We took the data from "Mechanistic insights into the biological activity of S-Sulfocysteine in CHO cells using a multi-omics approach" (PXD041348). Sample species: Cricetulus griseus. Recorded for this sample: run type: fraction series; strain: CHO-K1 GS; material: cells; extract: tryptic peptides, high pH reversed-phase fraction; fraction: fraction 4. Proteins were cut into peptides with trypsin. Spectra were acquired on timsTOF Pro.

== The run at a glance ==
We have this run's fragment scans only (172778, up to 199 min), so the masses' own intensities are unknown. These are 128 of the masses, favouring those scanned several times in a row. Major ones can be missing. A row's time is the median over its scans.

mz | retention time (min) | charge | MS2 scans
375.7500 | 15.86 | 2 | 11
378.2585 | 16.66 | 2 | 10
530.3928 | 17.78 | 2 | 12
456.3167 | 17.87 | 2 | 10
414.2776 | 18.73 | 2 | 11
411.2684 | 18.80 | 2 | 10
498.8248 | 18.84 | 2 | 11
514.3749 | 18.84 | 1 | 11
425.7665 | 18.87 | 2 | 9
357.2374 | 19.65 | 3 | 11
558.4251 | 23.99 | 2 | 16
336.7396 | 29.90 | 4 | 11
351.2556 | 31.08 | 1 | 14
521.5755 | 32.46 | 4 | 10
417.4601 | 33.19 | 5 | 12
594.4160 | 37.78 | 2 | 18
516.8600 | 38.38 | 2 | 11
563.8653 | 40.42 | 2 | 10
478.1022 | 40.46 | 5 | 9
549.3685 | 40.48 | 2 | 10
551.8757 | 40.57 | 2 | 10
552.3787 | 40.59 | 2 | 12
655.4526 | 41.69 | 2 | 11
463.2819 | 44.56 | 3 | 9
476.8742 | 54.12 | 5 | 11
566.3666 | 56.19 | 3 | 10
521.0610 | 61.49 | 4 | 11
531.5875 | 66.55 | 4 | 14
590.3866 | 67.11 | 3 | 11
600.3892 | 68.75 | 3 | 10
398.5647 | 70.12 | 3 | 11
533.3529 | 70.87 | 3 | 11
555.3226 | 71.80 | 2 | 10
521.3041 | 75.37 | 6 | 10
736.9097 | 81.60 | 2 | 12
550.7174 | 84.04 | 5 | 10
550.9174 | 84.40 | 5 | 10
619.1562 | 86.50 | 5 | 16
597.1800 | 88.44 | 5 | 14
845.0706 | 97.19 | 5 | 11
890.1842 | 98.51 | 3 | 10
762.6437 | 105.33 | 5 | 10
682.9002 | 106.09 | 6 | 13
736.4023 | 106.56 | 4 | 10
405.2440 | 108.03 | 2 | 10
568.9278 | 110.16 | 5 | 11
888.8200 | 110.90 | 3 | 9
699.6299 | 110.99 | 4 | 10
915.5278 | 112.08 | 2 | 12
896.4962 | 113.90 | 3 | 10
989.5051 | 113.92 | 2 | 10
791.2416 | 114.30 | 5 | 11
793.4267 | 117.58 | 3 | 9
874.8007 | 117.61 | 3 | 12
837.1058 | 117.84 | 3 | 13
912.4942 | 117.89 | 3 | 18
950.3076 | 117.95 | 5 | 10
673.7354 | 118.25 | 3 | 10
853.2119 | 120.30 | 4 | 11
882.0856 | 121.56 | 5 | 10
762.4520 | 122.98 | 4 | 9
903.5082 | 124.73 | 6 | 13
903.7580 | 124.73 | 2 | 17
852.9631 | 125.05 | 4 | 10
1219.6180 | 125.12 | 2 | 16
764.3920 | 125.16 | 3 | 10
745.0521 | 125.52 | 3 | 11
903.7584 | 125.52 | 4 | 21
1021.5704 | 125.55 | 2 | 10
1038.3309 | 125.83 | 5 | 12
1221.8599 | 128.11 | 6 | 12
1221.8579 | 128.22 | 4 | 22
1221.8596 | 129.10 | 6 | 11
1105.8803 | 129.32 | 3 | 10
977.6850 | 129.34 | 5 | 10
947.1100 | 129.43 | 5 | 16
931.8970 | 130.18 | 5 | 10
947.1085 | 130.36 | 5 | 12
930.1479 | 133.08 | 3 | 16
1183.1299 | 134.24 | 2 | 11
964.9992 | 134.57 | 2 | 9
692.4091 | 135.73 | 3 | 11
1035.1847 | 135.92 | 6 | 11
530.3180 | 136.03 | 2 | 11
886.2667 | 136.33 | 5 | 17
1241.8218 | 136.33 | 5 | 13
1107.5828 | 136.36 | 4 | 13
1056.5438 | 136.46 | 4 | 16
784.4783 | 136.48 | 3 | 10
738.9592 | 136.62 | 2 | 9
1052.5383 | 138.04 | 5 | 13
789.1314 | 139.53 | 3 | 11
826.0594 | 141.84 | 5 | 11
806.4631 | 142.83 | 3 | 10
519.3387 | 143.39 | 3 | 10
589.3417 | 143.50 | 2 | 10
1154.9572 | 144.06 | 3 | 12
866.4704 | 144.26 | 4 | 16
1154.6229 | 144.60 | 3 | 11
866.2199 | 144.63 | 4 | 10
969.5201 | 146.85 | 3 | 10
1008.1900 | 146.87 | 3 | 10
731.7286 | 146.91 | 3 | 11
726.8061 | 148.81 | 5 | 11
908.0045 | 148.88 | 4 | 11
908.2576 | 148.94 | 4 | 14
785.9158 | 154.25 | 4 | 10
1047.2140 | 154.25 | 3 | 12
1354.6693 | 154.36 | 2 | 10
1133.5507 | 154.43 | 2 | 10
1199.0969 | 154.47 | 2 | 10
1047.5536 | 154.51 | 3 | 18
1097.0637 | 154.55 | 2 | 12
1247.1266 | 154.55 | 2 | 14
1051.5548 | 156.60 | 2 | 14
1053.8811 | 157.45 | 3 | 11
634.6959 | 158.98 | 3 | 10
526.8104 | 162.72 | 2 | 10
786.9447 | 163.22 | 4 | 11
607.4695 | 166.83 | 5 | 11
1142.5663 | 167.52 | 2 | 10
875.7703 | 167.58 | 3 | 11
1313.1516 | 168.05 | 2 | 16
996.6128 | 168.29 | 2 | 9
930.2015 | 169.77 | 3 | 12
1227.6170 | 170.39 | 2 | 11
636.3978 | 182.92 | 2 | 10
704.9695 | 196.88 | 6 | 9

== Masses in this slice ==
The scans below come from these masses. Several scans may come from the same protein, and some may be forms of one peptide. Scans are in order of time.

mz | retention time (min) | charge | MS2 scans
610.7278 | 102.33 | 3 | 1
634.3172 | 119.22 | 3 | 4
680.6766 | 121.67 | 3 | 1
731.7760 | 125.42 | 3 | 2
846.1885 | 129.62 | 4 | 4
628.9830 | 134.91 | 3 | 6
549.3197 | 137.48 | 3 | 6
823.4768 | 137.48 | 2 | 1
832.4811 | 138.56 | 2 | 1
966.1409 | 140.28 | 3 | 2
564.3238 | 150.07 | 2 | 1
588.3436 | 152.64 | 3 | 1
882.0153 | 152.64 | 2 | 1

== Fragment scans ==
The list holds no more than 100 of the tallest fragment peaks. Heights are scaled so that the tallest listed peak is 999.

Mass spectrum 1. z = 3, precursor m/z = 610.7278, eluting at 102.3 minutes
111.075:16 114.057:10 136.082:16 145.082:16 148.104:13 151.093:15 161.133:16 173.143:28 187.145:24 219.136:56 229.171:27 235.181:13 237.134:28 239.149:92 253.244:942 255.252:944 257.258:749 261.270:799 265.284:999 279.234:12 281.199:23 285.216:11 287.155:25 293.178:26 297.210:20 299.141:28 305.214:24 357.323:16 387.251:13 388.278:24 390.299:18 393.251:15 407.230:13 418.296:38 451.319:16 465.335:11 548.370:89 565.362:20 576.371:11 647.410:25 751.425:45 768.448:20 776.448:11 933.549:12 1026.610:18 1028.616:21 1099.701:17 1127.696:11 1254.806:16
Marked peaks: y1 at 451.319 | y2 at 548.370 | b1 at 418.296 | b2 at 565.362 | b4 at 751.425 | a1 at 390.299 | whole tag at 305.214
Call: [TMTpro]-LFADK[TMTpro]VPK[TMTpro]
Certainty: more likely than not
From: Peptidyl-prolyl cis-trans isomerase A (PPIA, P14851), if the peptide is right

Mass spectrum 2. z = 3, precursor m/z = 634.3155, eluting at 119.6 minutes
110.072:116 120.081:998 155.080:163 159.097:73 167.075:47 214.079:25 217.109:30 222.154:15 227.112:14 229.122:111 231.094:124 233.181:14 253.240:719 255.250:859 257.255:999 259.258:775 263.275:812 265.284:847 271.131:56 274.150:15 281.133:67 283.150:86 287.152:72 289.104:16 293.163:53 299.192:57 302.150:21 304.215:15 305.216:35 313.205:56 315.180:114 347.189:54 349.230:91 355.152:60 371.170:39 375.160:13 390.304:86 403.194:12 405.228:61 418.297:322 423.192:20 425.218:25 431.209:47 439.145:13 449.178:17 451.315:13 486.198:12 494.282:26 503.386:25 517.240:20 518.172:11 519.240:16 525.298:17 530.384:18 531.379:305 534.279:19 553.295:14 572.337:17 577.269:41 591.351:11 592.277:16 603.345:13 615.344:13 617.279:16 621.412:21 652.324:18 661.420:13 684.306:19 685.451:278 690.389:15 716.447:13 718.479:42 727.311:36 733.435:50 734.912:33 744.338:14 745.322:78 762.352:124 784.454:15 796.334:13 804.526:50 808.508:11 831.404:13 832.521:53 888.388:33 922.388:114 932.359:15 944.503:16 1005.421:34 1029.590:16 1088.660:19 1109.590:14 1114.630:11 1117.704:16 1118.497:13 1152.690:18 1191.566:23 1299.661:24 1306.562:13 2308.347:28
Marked peaks: y3 at 405.228 | y5 at 577.269 | y7 at 762.352 | y8 at 922.388 | b1 at 418.297 | b2 at 531.379 | b4 at 685.451 | b5 at 832.521 | y7-H2O at 744.338 | y7-NH3 at 745.322 | y9-CH4SO at 1005.421 | y12-CH4SO at 1306.562 | a1 at 390.304 | a2 at 503.386 | a5 at 804.526 | internal-PGF at 302.150 | imm. F at 120.081
Call: [TMTpro]-IIPGFM[Oxidation]C[Carbamidomethyl]QGGDFT[Dehydrated]R
Certainty: more likely than not
Other contenders: [TMTpro]-IIPGFM[Oxidation]C[Carbamidomethyl]QGGD[Dehydrated]FTR (less likely)
Localization is not certain.
From: Peptidyl-prolyl cis-trans isomerase A (PPIA, P14851)

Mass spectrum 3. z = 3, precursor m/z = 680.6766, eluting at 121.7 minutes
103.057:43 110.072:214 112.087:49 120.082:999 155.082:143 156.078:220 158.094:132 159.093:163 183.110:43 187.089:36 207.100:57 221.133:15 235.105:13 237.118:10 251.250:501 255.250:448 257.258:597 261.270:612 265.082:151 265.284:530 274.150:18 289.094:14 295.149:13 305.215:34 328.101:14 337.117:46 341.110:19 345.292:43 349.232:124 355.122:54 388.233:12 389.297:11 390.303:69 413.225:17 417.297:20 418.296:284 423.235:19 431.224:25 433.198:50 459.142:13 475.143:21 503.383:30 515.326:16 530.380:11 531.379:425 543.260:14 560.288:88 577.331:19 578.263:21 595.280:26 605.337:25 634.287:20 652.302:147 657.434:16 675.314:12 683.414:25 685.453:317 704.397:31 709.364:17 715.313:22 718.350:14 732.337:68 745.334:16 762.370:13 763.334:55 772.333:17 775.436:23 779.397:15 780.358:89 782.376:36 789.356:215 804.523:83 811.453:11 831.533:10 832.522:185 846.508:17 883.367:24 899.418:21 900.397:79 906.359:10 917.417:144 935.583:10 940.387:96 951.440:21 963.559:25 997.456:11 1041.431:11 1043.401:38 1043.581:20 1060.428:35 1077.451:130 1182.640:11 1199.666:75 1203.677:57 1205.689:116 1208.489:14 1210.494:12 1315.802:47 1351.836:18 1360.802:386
Marked peaks: y1 at 156.078 | y3 at 413.225 | y4 at 560.288 | y5 at 675.314 | y6 at 732.337 | y7 at 789.356 | y8 at 917.417 | y9 at 1077.451 | y10 at 1208.489 | b1 at 418.296 | b2 at 531.379 | b4 at 685.453 | b5 at 832.522 | b6 at 963.559 | y2-NH3 at 295.149 | y4-NH3 at 543.260 | y6-NH3 at 715.313 | y7-NH3 at 772.333 | y8-H2O at 899.418 | y8-NH3 at 900.397 | y9-NH3 at 1060.428 | a1 at 390.303 | a2 at 503.383 | a5 at 804.523 | imm. H at 110.072 | imm. R-NH3 at 112.087 | imm. F at 120.082 | whole tag at 305.215
Call: [TMTpro]-IIPGFMC[Carbamidomethyl]QGGDFTRH
Certainty: almost certain
From: Peptidyl-prolyl cis-trans isomerase A (PPIA, P14851)

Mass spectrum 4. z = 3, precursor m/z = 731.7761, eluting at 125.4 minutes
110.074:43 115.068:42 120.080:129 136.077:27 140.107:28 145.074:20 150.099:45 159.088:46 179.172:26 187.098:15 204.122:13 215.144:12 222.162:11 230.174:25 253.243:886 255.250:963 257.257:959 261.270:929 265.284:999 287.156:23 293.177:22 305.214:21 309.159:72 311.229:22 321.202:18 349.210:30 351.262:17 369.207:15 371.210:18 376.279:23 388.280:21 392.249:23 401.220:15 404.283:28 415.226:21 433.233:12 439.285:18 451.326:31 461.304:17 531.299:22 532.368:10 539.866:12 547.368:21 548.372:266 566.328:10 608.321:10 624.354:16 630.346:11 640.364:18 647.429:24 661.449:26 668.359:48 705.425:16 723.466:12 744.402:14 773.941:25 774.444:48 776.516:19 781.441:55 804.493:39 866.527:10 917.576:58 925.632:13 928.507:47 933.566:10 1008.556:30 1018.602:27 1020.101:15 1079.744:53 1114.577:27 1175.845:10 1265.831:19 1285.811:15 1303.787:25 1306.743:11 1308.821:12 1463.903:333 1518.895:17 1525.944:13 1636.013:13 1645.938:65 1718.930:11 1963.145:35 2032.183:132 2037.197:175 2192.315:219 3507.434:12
Marked peaks: y1 at 451.326 | y2 at 548.372 | y3 at 647.429 | y4 at 1079.744 | y6 at 1265.831 | y8 at 1525.944 | b1 at 392.249 | b3 at 668.359 | b4 at 781.441 | b5 at 928.507 | b7 at 1114.577 | b8 2+ at 773.941 | b9 at 1645.938 | a3 at 640.364 | imm. F at 120.080 | whole tag at 305.214
Call: [TMTpro]-SFELFADK[TMTpro]VPK[TMTpro]
Certainty: highly likely
From: Peptidyl-prolyl cis-trans isomerase A (PPIA, P14851)

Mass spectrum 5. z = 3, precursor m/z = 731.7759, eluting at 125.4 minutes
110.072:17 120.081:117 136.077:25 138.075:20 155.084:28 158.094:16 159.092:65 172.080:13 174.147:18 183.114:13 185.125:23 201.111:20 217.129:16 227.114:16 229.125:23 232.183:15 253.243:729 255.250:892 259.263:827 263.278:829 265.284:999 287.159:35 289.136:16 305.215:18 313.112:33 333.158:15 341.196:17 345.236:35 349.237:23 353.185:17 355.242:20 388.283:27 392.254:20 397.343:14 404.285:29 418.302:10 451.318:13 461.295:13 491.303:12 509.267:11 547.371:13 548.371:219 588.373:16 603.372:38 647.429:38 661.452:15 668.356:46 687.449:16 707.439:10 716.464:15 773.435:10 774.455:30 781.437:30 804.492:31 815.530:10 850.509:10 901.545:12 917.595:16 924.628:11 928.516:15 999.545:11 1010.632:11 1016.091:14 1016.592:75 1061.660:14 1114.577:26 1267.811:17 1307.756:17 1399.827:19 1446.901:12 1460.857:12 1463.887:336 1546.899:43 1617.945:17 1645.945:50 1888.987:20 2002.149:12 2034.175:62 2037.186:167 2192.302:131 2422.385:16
Same precursor as scan 4 and at about the same time. Shared peaks include scan 4's b3, b4, b5, b7, b9, y1, y2 and y3.
Marked peaks: y1 at 451.318 | y2 at 548.371 | y3 at 647.429 | y10 2+ at 901.545 | b1 at 392.254 | b3 at 668.356 | b4 at 781.437 | b5 at 928.516 | b6 at 999.545 | b7 at 1114.577 | b8 at 1546.899 | b9 at 1645.945 | a9 at 1617.945 | imm. F at 120.081 | whole tag at 305.215
Call: [TMTpro]-SFELFADK[TMTpro]VPK[TMTpro]
Certainty: highly likely
From: Peptidyl-prolyl cis-trans isomerase A (PPIA, P14851)

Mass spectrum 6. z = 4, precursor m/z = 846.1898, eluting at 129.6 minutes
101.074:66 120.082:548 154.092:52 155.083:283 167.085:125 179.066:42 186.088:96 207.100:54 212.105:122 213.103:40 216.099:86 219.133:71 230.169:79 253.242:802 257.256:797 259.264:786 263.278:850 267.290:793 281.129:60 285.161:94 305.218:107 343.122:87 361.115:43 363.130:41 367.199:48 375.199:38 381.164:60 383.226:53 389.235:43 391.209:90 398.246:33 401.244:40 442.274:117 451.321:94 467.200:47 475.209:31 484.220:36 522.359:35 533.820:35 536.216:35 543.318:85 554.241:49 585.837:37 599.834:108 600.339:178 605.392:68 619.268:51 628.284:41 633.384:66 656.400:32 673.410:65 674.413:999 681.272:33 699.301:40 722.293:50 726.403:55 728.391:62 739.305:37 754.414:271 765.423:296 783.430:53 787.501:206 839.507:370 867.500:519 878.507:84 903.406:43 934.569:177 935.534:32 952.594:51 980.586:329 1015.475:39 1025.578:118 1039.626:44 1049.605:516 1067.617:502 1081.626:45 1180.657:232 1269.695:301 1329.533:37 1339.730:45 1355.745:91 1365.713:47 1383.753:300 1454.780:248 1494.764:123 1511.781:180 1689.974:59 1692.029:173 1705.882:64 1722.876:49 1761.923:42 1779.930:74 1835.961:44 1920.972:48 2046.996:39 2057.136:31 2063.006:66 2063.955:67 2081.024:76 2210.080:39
Marked peaks: y1 at 451.321 | y2 at 522.359 | y3 at 605.392 | y4 at 765.423 | y5 at 878.507 | y6 at 1025.578 | b1 at 442.274 | b2 at 543.318 | b3 at 600.339 | b5 at 754.414 | b6 at 867.500 | b7 at 980.586 | b8 at 1067.617 | b9 2+ at 599.834 | b10 at 1269.695 | b11 at 1383.753 | b12 at 1454.780 | b13 at 1511.781 | b15 at 1722.876 | b20 at 2210.080 | b8-H2O at 1049.605 | b9-H2O at 1180.657 | b11-H2O at 1365.713 | b13-NH3 at 1494.764 | b15-NH3 at 1705.882 | b17-NH3 at 1920.972 | a6 at 839.507 | a7 at 952.594 | a8 at 1039.626 | a11 at 1355.745 | internal-GPG at 212.105 | imm. F at 120.082
Call: [TMTpro]-HTGPGILSMANAGPNTNGSQFFIC[Carbamidomethyl]T[Dehydrated]AK[TMTpro]
Certainty: highly likely
From: Peptidyl-prolyl cis-trans isomerase A (PPIA, P14851)

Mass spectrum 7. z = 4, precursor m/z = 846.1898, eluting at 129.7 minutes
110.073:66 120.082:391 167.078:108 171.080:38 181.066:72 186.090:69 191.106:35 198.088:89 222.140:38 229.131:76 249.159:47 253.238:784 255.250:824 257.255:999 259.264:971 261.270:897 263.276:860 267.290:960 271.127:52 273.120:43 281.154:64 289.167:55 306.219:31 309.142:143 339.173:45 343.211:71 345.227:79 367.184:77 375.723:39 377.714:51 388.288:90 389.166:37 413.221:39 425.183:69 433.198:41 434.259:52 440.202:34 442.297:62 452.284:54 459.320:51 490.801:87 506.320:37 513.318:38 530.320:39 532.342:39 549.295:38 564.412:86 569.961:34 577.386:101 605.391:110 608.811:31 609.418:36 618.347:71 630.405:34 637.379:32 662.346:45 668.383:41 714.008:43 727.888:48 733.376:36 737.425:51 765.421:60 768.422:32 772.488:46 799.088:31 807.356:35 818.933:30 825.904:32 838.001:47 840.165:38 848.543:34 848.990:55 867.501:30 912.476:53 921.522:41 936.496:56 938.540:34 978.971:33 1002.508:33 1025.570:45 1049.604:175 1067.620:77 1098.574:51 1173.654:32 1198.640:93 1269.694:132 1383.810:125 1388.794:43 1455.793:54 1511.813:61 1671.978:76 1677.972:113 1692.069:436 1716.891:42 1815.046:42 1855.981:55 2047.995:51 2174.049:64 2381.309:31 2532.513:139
Marked peaks: y3 at 605.391 | y4 at 765.421 | y6 at 1025.570 | b5 2+ at 377.714 | b6 at 867.501 | b6 2+ at 434.259 | b7 2+ at 490.801 | b8 at 1067.620 | b9 at 1198.640 | b10 at 1269.694 | b12 2+ at 727.888 | b13 at 1511.813 | b16 2+ at 912.476 | b8-H2O at 1049.604 | imm. H at 110.073 | imm. F at 120.082
Call: [TMTpro]-HTGPGILSMANAGPNTNGSQFFIC[Carbamidomethyl]T[Dehydrated]AK[TMTpro]
Certainty: about even
From: Peptidyl-prolyl cis-trans isomerase A (PPIA, P14851), if the peptide is right

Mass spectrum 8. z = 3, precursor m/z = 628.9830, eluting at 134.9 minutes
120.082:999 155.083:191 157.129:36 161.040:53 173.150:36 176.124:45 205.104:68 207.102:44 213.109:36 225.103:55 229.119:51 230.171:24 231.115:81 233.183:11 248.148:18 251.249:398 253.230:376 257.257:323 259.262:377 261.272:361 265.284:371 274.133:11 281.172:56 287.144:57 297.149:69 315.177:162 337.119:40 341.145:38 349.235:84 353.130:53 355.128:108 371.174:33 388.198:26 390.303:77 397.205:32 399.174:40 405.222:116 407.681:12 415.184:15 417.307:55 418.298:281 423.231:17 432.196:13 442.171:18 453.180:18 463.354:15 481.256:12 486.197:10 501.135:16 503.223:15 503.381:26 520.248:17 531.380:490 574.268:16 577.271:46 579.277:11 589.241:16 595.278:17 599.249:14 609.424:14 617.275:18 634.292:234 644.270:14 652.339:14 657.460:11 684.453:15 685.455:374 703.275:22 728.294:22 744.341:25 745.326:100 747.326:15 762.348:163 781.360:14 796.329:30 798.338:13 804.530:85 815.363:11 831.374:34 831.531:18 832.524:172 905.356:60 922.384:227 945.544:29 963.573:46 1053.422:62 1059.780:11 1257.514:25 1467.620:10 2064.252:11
Relative to scan 3, the neutral mass is about 155.08 Da lighter. The peaks in common include scan 3's b1, b2, b4, b5 and b6. Shifted by that mass: scan 3's y8 to 762.348 (y7 here), y9 to 922.384 (y8 here), y10 to 1053.422 (y9 here).
Marked peaks: y3 at 405.222 | y4 at 520.248 | y5 at 577.271 | y6 at 634.292 | y7 at 762.348 | y8 at 922.384 | y9 at 1053.422 | y11 at 1257.514 | b1 at 418.298 | b2 at 531.380 | b4 at 685.455 | b5 at 832.524 | b6 at 963.573 | y3-NH3 at 388.198 | y4-NH3 at 503.223 | y6-NH3 at 617.275 | y7-H2O at 744.341 | y7-NH3 at 745.326 | y8-NH3 at 905.356 | y8-NH3 2+ at 453.180 | b6-H2O at 945.544 | a1 at 390.303 | a2 at 503.381 | a4 at 657.460 | a5 at 804.530 | internal-PG at 155.083 | imm. F at 120.082
Call: [TMTpro]-IIPGFMC[Carbamidomethyl]QGGDFT[Dehydrated]R
Certainty: highly likely
From: Peptidyl-prolyl cis-trans isomerase A (PPIA, P14851)

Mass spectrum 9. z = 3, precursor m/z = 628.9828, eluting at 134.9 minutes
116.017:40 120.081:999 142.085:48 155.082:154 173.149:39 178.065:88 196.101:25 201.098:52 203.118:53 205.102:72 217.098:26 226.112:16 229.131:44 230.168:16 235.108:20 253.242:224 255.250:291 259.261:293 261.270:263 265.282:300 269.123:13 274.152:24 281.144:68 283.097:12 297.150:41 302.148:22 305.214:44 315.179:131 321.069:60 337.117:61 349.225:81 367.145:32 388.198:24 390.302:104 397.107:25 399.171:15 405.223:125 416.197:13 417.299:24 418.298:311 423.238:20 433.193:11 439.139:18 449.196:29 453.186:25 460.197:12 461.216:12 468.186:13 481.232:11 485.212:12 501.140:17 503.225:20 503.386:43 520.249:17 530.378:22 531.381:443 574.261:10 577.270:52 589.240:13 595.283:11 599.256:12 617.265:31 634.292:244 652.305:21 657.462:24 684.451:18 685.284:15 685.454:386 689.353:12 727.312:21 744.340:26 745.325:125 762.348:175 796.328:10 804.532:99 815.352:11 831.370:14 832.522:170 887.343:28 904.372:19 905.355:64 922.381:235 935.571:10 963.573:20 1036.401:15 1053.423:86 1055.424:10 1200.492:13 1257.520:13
The same neutral mass and time as scan 8, whose y3, y4, y5, y6, y7, y8, y9 and y11 are here too. So this is probably the same peptide, though this scan can't settle it alone.
Marked peaks: no assignments
Call: unidentified

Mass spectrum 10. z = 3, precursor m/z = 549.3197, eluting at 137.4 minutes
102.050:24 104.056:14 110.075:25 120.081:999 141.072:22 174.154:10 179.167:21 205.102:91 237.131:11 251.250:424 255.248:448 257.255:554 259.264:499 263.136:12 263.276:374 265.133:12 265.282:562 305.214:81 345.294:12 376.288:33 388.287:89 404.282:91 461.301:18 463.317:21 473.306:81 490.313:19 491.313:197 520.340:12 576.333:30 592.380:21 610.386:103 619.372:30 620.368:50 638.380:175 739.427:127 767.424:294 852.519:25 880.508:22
Marked peaks: y3 at 619.372 | b1 at 404.282 | b2 at 491.313 | b3 at 638.380 | b4 at 767.424 | b5 at 880.508 | b2-H2O at 473.306 | b3-H2O at 620.368 | a1 at 376.288 | a2 at 463.317 | a3 at 610.386 | a4 at 739.427 | a5 at 852.519 | imm. F at 120.081 | whole tag at 305.214
Call: [TMTpro]-VSFELFAD[Dehydrated]K[TMTpro]
Certainty: highly likely
From: Peptidyl-prolyl cis-trans isomerase A (PPIA, P14851)

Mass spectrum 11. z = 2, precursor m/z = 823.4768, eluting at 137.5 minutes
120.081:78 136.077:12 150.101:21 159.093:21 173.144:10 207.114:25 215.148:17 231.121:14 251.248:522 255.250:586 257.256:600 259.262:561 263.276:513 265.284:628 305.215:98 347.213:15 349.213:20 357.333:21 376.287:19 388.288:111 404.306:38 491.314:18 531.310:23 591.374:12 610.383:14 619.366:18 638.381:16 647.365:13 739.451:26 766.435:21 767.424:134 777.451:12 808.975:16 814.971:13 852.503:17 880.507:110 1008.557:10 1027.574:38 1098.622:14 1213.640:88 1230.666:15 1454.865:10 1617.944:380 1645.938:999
Marked peaks: y3 at 619.366 | y4 at 766.435 | y6 at 1008.557 | b2 at 491.314 | b3 at 638.381 | b4 at 767.424 | b5 at 880.507 | b6 at 1027.574 | b7 at 1098.622 | y2-NH3 at 531.310 | a1 at 376.287 | a3 at 610.383 | p at 1645.938 | imm. F at 120.081 | whole tag at 305.215
Call: [TMTpro]-VSFELFAD[Dehydrated]K[TMTpro]
Certainty: about even
From: Peptidyl-prolyl cis-trans isomerase A (PPIA, P14851), if the peptide is right

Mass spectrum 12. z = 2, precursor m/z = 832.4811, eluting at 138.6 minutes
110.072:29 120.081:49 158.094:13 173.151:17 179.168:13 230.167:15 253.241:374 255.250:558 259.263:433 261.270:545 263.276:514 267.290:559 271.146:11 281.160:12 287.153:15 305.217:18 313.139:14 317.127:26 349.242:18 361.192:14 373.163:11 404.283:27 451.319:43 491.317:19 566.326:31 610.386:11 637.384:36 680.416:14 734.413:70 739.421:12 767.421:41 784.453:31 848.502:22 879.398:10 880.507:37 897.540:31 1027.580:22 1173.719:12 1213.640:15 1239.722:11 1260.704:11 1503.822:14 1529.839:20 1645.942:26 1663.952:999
Against scan 10, the neutral mass is about 18.01 Da heavier. Recurring here: that scan's b1, b2, b4 and b5. Shifted by that mass: scan 10's y3 to 637.384.
Marked peaks: y1 at 451.319 | y3 at 637.384 | y4 at 784.453 | y5 at 897.540 | b1 at 404.283 | b2 at 491.317 | b4 at 767.421 | b5 at 880.507 | b6 at 1027.580 | b8 at 1213.640 | a3 at 610.386 | p at 1663.952 | imm. F at 120.081 | whole tag at 305.217
Call: [TMTpro]-VSFELFADK[TMTpro]
Certainty: highly likely
From: Peptidyl-prolyl cis-trans isomerase A (PPIA, P14851)

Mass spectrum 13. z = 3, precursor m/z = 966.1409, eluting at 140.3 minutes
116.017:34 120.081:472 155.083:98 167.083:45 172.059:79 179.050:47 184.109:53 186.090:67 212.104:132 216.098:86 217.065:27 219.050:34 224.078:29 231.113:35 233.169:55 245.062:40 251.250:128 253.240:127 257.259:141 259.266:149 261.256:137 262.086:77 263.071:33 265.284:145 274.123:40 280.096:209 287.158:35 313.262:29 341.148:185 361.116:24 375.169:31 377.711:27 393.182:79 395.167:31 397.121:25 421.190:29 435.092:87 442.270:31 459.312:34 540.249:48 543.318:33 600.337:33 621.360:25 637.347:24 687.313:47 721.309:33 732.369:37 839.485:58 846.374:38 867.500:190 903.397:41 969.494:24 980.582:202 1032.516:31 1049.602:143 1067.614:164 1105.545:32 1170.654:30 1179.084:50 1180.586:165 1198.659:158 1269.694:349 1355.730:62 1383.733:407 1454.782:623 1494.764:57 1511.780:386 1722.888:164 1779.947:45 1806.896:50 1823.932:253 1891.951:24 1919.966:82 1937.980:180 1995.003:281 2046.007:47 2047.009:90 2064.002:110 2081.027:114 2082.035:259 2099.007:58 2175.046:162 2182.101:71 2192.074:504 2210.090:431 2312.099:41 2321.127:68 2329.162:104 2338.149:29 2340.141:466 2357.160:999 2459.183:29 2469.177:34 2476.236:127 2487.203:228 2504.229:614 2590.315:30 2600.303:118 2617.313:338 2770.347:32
Against scan 6, this peptide measures about 485.33 Da lighter. Recurring here: scan 6's b7, b8, b10, b11, b12, b13, b15 and b20. Moved by the same mass: scan 6's y4 to 280.096 (y2 here), y5 to 393.182 (y3 here), y6 to 540.249 (y4 here).
Marked peaks: y2 at 280.096 | y3 at 393.182 | y4 at 540.249 | y5 at 687.313 | b1 at 442.270 | b2 at 543.318 | b3 at 600.337 | b5 2+ at 377.711 | b6 at 867.500 | b7 at 980.582 | b8 at 1067.614 | b9 at 1198.659 | b10 at 1269.694 | b11 at 1383.733 | b12 at 1454.782 | b13 at 1511.780 | b15 at 1722.888 | b16 at 1823.932 | b17 at 1937.980 | b17 2+ at 969.494 | b18 at 1995.003 | b19 at 2082.035 | b20 at 2210.090 | b20 2+ at 1105.545 | b21 at 2357.160 | b21 2+ at 1179.084 | b22 at 2504.229 | b23 at 2617.313 | y2-H2O at 262.086 | y3-H2O at 375.169 | b8-H2O at 1049.602 | b13-NH3 at 1494.764 | b16-NH3 at 1806.896 | b17-H2O at 1919.966 | b19-H2O 2+ at 1032.516 | b20-H2O at 2192.074 | b21-NH3 at 2340.141 | b22-NH3 at 2487.203 | b23-NH3 at 2600.303 | a9 at 1170.654 | a20 at 2182.101 | a21 at 2329.162 | a22 at 2476.236 | internal-GP at 155.083 | internal-PN-CO at 184.109 | internal-PN at 212.104 | internal-NT at 216.098 | internal-IC[Carbamidomethyl] at 274.123 | internal-FIC[Carbamidomethyl] at 421.190 | imm. F at 120.081
Call: [TMTpro]-HTGPGILSMANAGPNTNGSQFFIC[Carbamidomethyl]T
Certainty: almost certain
From: Peptidyl-prolyl cis-trans isomerase A (PPIA, P14851)

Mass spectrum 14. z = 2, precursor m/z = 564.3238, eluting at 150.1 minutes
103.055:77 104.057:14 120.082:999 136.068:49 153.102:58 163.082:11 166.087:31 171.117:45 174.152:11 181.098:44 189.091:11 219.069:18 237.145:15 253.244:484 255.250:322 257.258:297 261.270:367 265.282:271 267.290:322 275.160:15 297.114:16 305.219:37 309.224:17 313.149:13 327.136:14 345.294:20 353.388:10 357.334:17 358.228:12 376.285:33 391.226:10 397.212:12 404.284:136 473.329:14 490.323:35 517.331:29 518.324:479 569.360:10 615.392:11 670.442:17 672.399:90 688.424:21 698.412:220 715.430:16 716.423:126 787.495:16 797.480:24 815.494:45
Marked peaks: y1 at 166.087 | y2 at 313.149 | b1 at 404.284 | b2 at 518.324 | b4 at 716.423 | b5 at 815.494 | b4-H2O at 698.412 | b5-H2O at 797.480 | a1 at 376.285 | a2 at 490.323 | a5 at 787.495 | imm. F at 120.082
Call: [TMTpro]-VNPTVFF
Certainty: highly likely
From: Peptidyl-prolyl cis-trans isomerase A (PPIA, P14851)

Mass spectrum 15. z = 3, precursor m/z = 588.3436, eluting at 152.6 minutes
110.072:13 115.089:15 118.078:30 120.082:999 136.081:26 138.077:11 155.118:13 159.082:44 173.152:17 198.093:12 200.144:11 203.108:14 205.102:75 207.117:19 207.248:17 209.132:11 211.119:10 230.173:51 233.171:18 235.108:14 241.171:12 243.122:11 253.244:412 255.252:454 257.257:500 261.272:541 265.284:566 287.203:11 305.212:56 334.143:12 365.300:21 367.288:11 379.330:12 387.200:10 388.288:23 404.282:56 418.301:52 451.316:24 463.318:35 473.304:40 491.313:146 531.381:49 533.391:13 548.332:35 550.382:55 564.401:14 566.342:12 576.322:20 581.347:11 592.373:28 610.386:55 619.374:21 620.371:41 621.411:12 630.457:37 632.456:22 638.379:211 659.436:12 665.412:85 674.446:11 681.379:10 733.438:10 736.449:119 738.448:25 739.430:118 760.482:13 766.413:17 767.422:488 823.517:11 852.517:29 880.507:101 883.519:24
Compared with scan 12, this peptide measures about 99.06 Da heavier. Shared peaks include that scan's b1, b2, b4 and b5. Moved by the same mass: that scan's y1 to 550.382 (y2 here), y3 to 736.449 (y4 here), y4 to 883.519 (y5 here).
Marked peaks: y2 at 550.382 | y3 at 665.412 | y4 at 736.449 | y5 at 883.519 | b1 at 404.282 | b2 at 491.313 | b3 at 638.379 | b4 at 767.422 | b5 at 880.507 | b2-H2O at 473.304 | b3-H2O at 620.371 | a2 at 463.318 | a3 at 610.386 | a4 at 739.430 | a5 at 852.517 | internal-SF at 235.108 | internal-DK[TMTpro] at 548.332 | internal-ADK[TMTpro] at 619.374 | imm. F at 120.082 | whole tag at 305.212
Call: [TMTpro]-VSFELFADK[TMTpro]V
Certainty: almost certain
From: Peptidyl-prolyl cis-trans isomerase A (PPIA, P14851)

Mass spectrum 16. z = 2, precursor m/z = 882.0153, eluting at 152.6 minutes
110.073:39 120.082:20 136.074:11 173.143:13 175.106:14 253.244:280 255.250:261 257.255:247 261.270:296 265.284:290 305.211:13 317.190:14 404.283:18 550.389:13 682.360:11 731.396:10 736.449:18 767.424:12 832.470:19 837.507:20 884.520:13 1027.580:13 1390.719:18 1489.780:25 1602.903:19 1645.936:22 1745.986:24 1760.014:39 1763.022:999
The same neutral mass as scan 15, at another charge and at about the same time. Shared peaks include that scan's b1, b4, y2 and y4.
Marked peaks: y2 at 550.389 | y4 at 736.449 | b1 at 404.283 | b4 at 767.424 | b6 at 1027.580 | b9 at 1645.936 | p at 1763.022 | imm. F at 120.082
Call: [TMTpro]-VSFELFADK[TMTpro]V
Certainty: highly likely
From: Peptidyl-prolyl cis-trans isomerase A (PPIA, P14851)

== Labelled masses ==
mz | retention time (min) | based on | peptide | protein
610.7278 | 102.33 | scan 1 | [TMTpro]-LFADK[TMTpro]VPK[TMTpro] (uncertain) | PPIA, if the peptide is right
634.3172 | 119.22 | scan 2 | [TMTpro]-IIPGFM[Oxidation]C[Carbamidomethyl]QGGDFT[Dehydrated]R (site uncertain) | PPIA
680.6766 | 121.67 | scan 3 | [TMTpro]-IIPGFMC[Carbamidomethyl]QGGDFTRH | PPIA
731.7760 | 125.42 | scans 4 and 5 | [TMTpro]-SFELFADK[TMTpro]VPK[TMTpro] | PPIA
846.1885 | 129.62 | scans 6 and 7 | [TMTpro]-HTGPGILSMANAGPNTNGSQFFIC[Carbamidomethyl]T[Dehydrated]AK[TMTpro] | PPIA
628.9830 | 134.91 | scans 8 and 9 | [TMTpro]-IIPGFMC[Carbamidomethyl]QGGDFT[Dehydrated]R | PPIA
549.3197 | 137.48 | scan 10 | [TMTpro]-VSFELFAD[Dehydrated]K[TMTpro] | PPIA
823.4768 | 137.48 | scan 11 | [TMTpro]-VSFELFAD[Dehydrated]K[TMTpro] (only a guess) | PPIA, if the peptide is right
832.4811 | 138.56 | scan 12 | [TMTpro]-VSFELFADK[TMTpro] | PPIA
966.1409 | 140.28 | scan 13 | [TMTpro]-HTGPGILSMANAGPNTNGSQFFIC[Carbamidomethyl]T | PPIA
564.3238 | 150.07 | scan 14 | [TMTpro]-VNPTVFF | PPIA
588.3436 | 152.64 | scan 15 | [TMTpro]-VSFELFADK[TMTpro]V | PPIA
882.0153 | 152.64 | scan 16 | [TMTpro]-VSFELFADK[TMTpro]V | PPIA

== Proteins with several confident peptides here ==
- Scans 2, 3, 4, 5, 6, 8, 10, 12, 13, 14, 15 and 16: 8 peptides of Peptidyl-prolyl cis-trans isomerase A (PPIA, P14851). These scans cover residues 2-8, 20-31, 56-70 and 92-118 of its 164 residues. Scans 1, 7 and 11 may belong here too.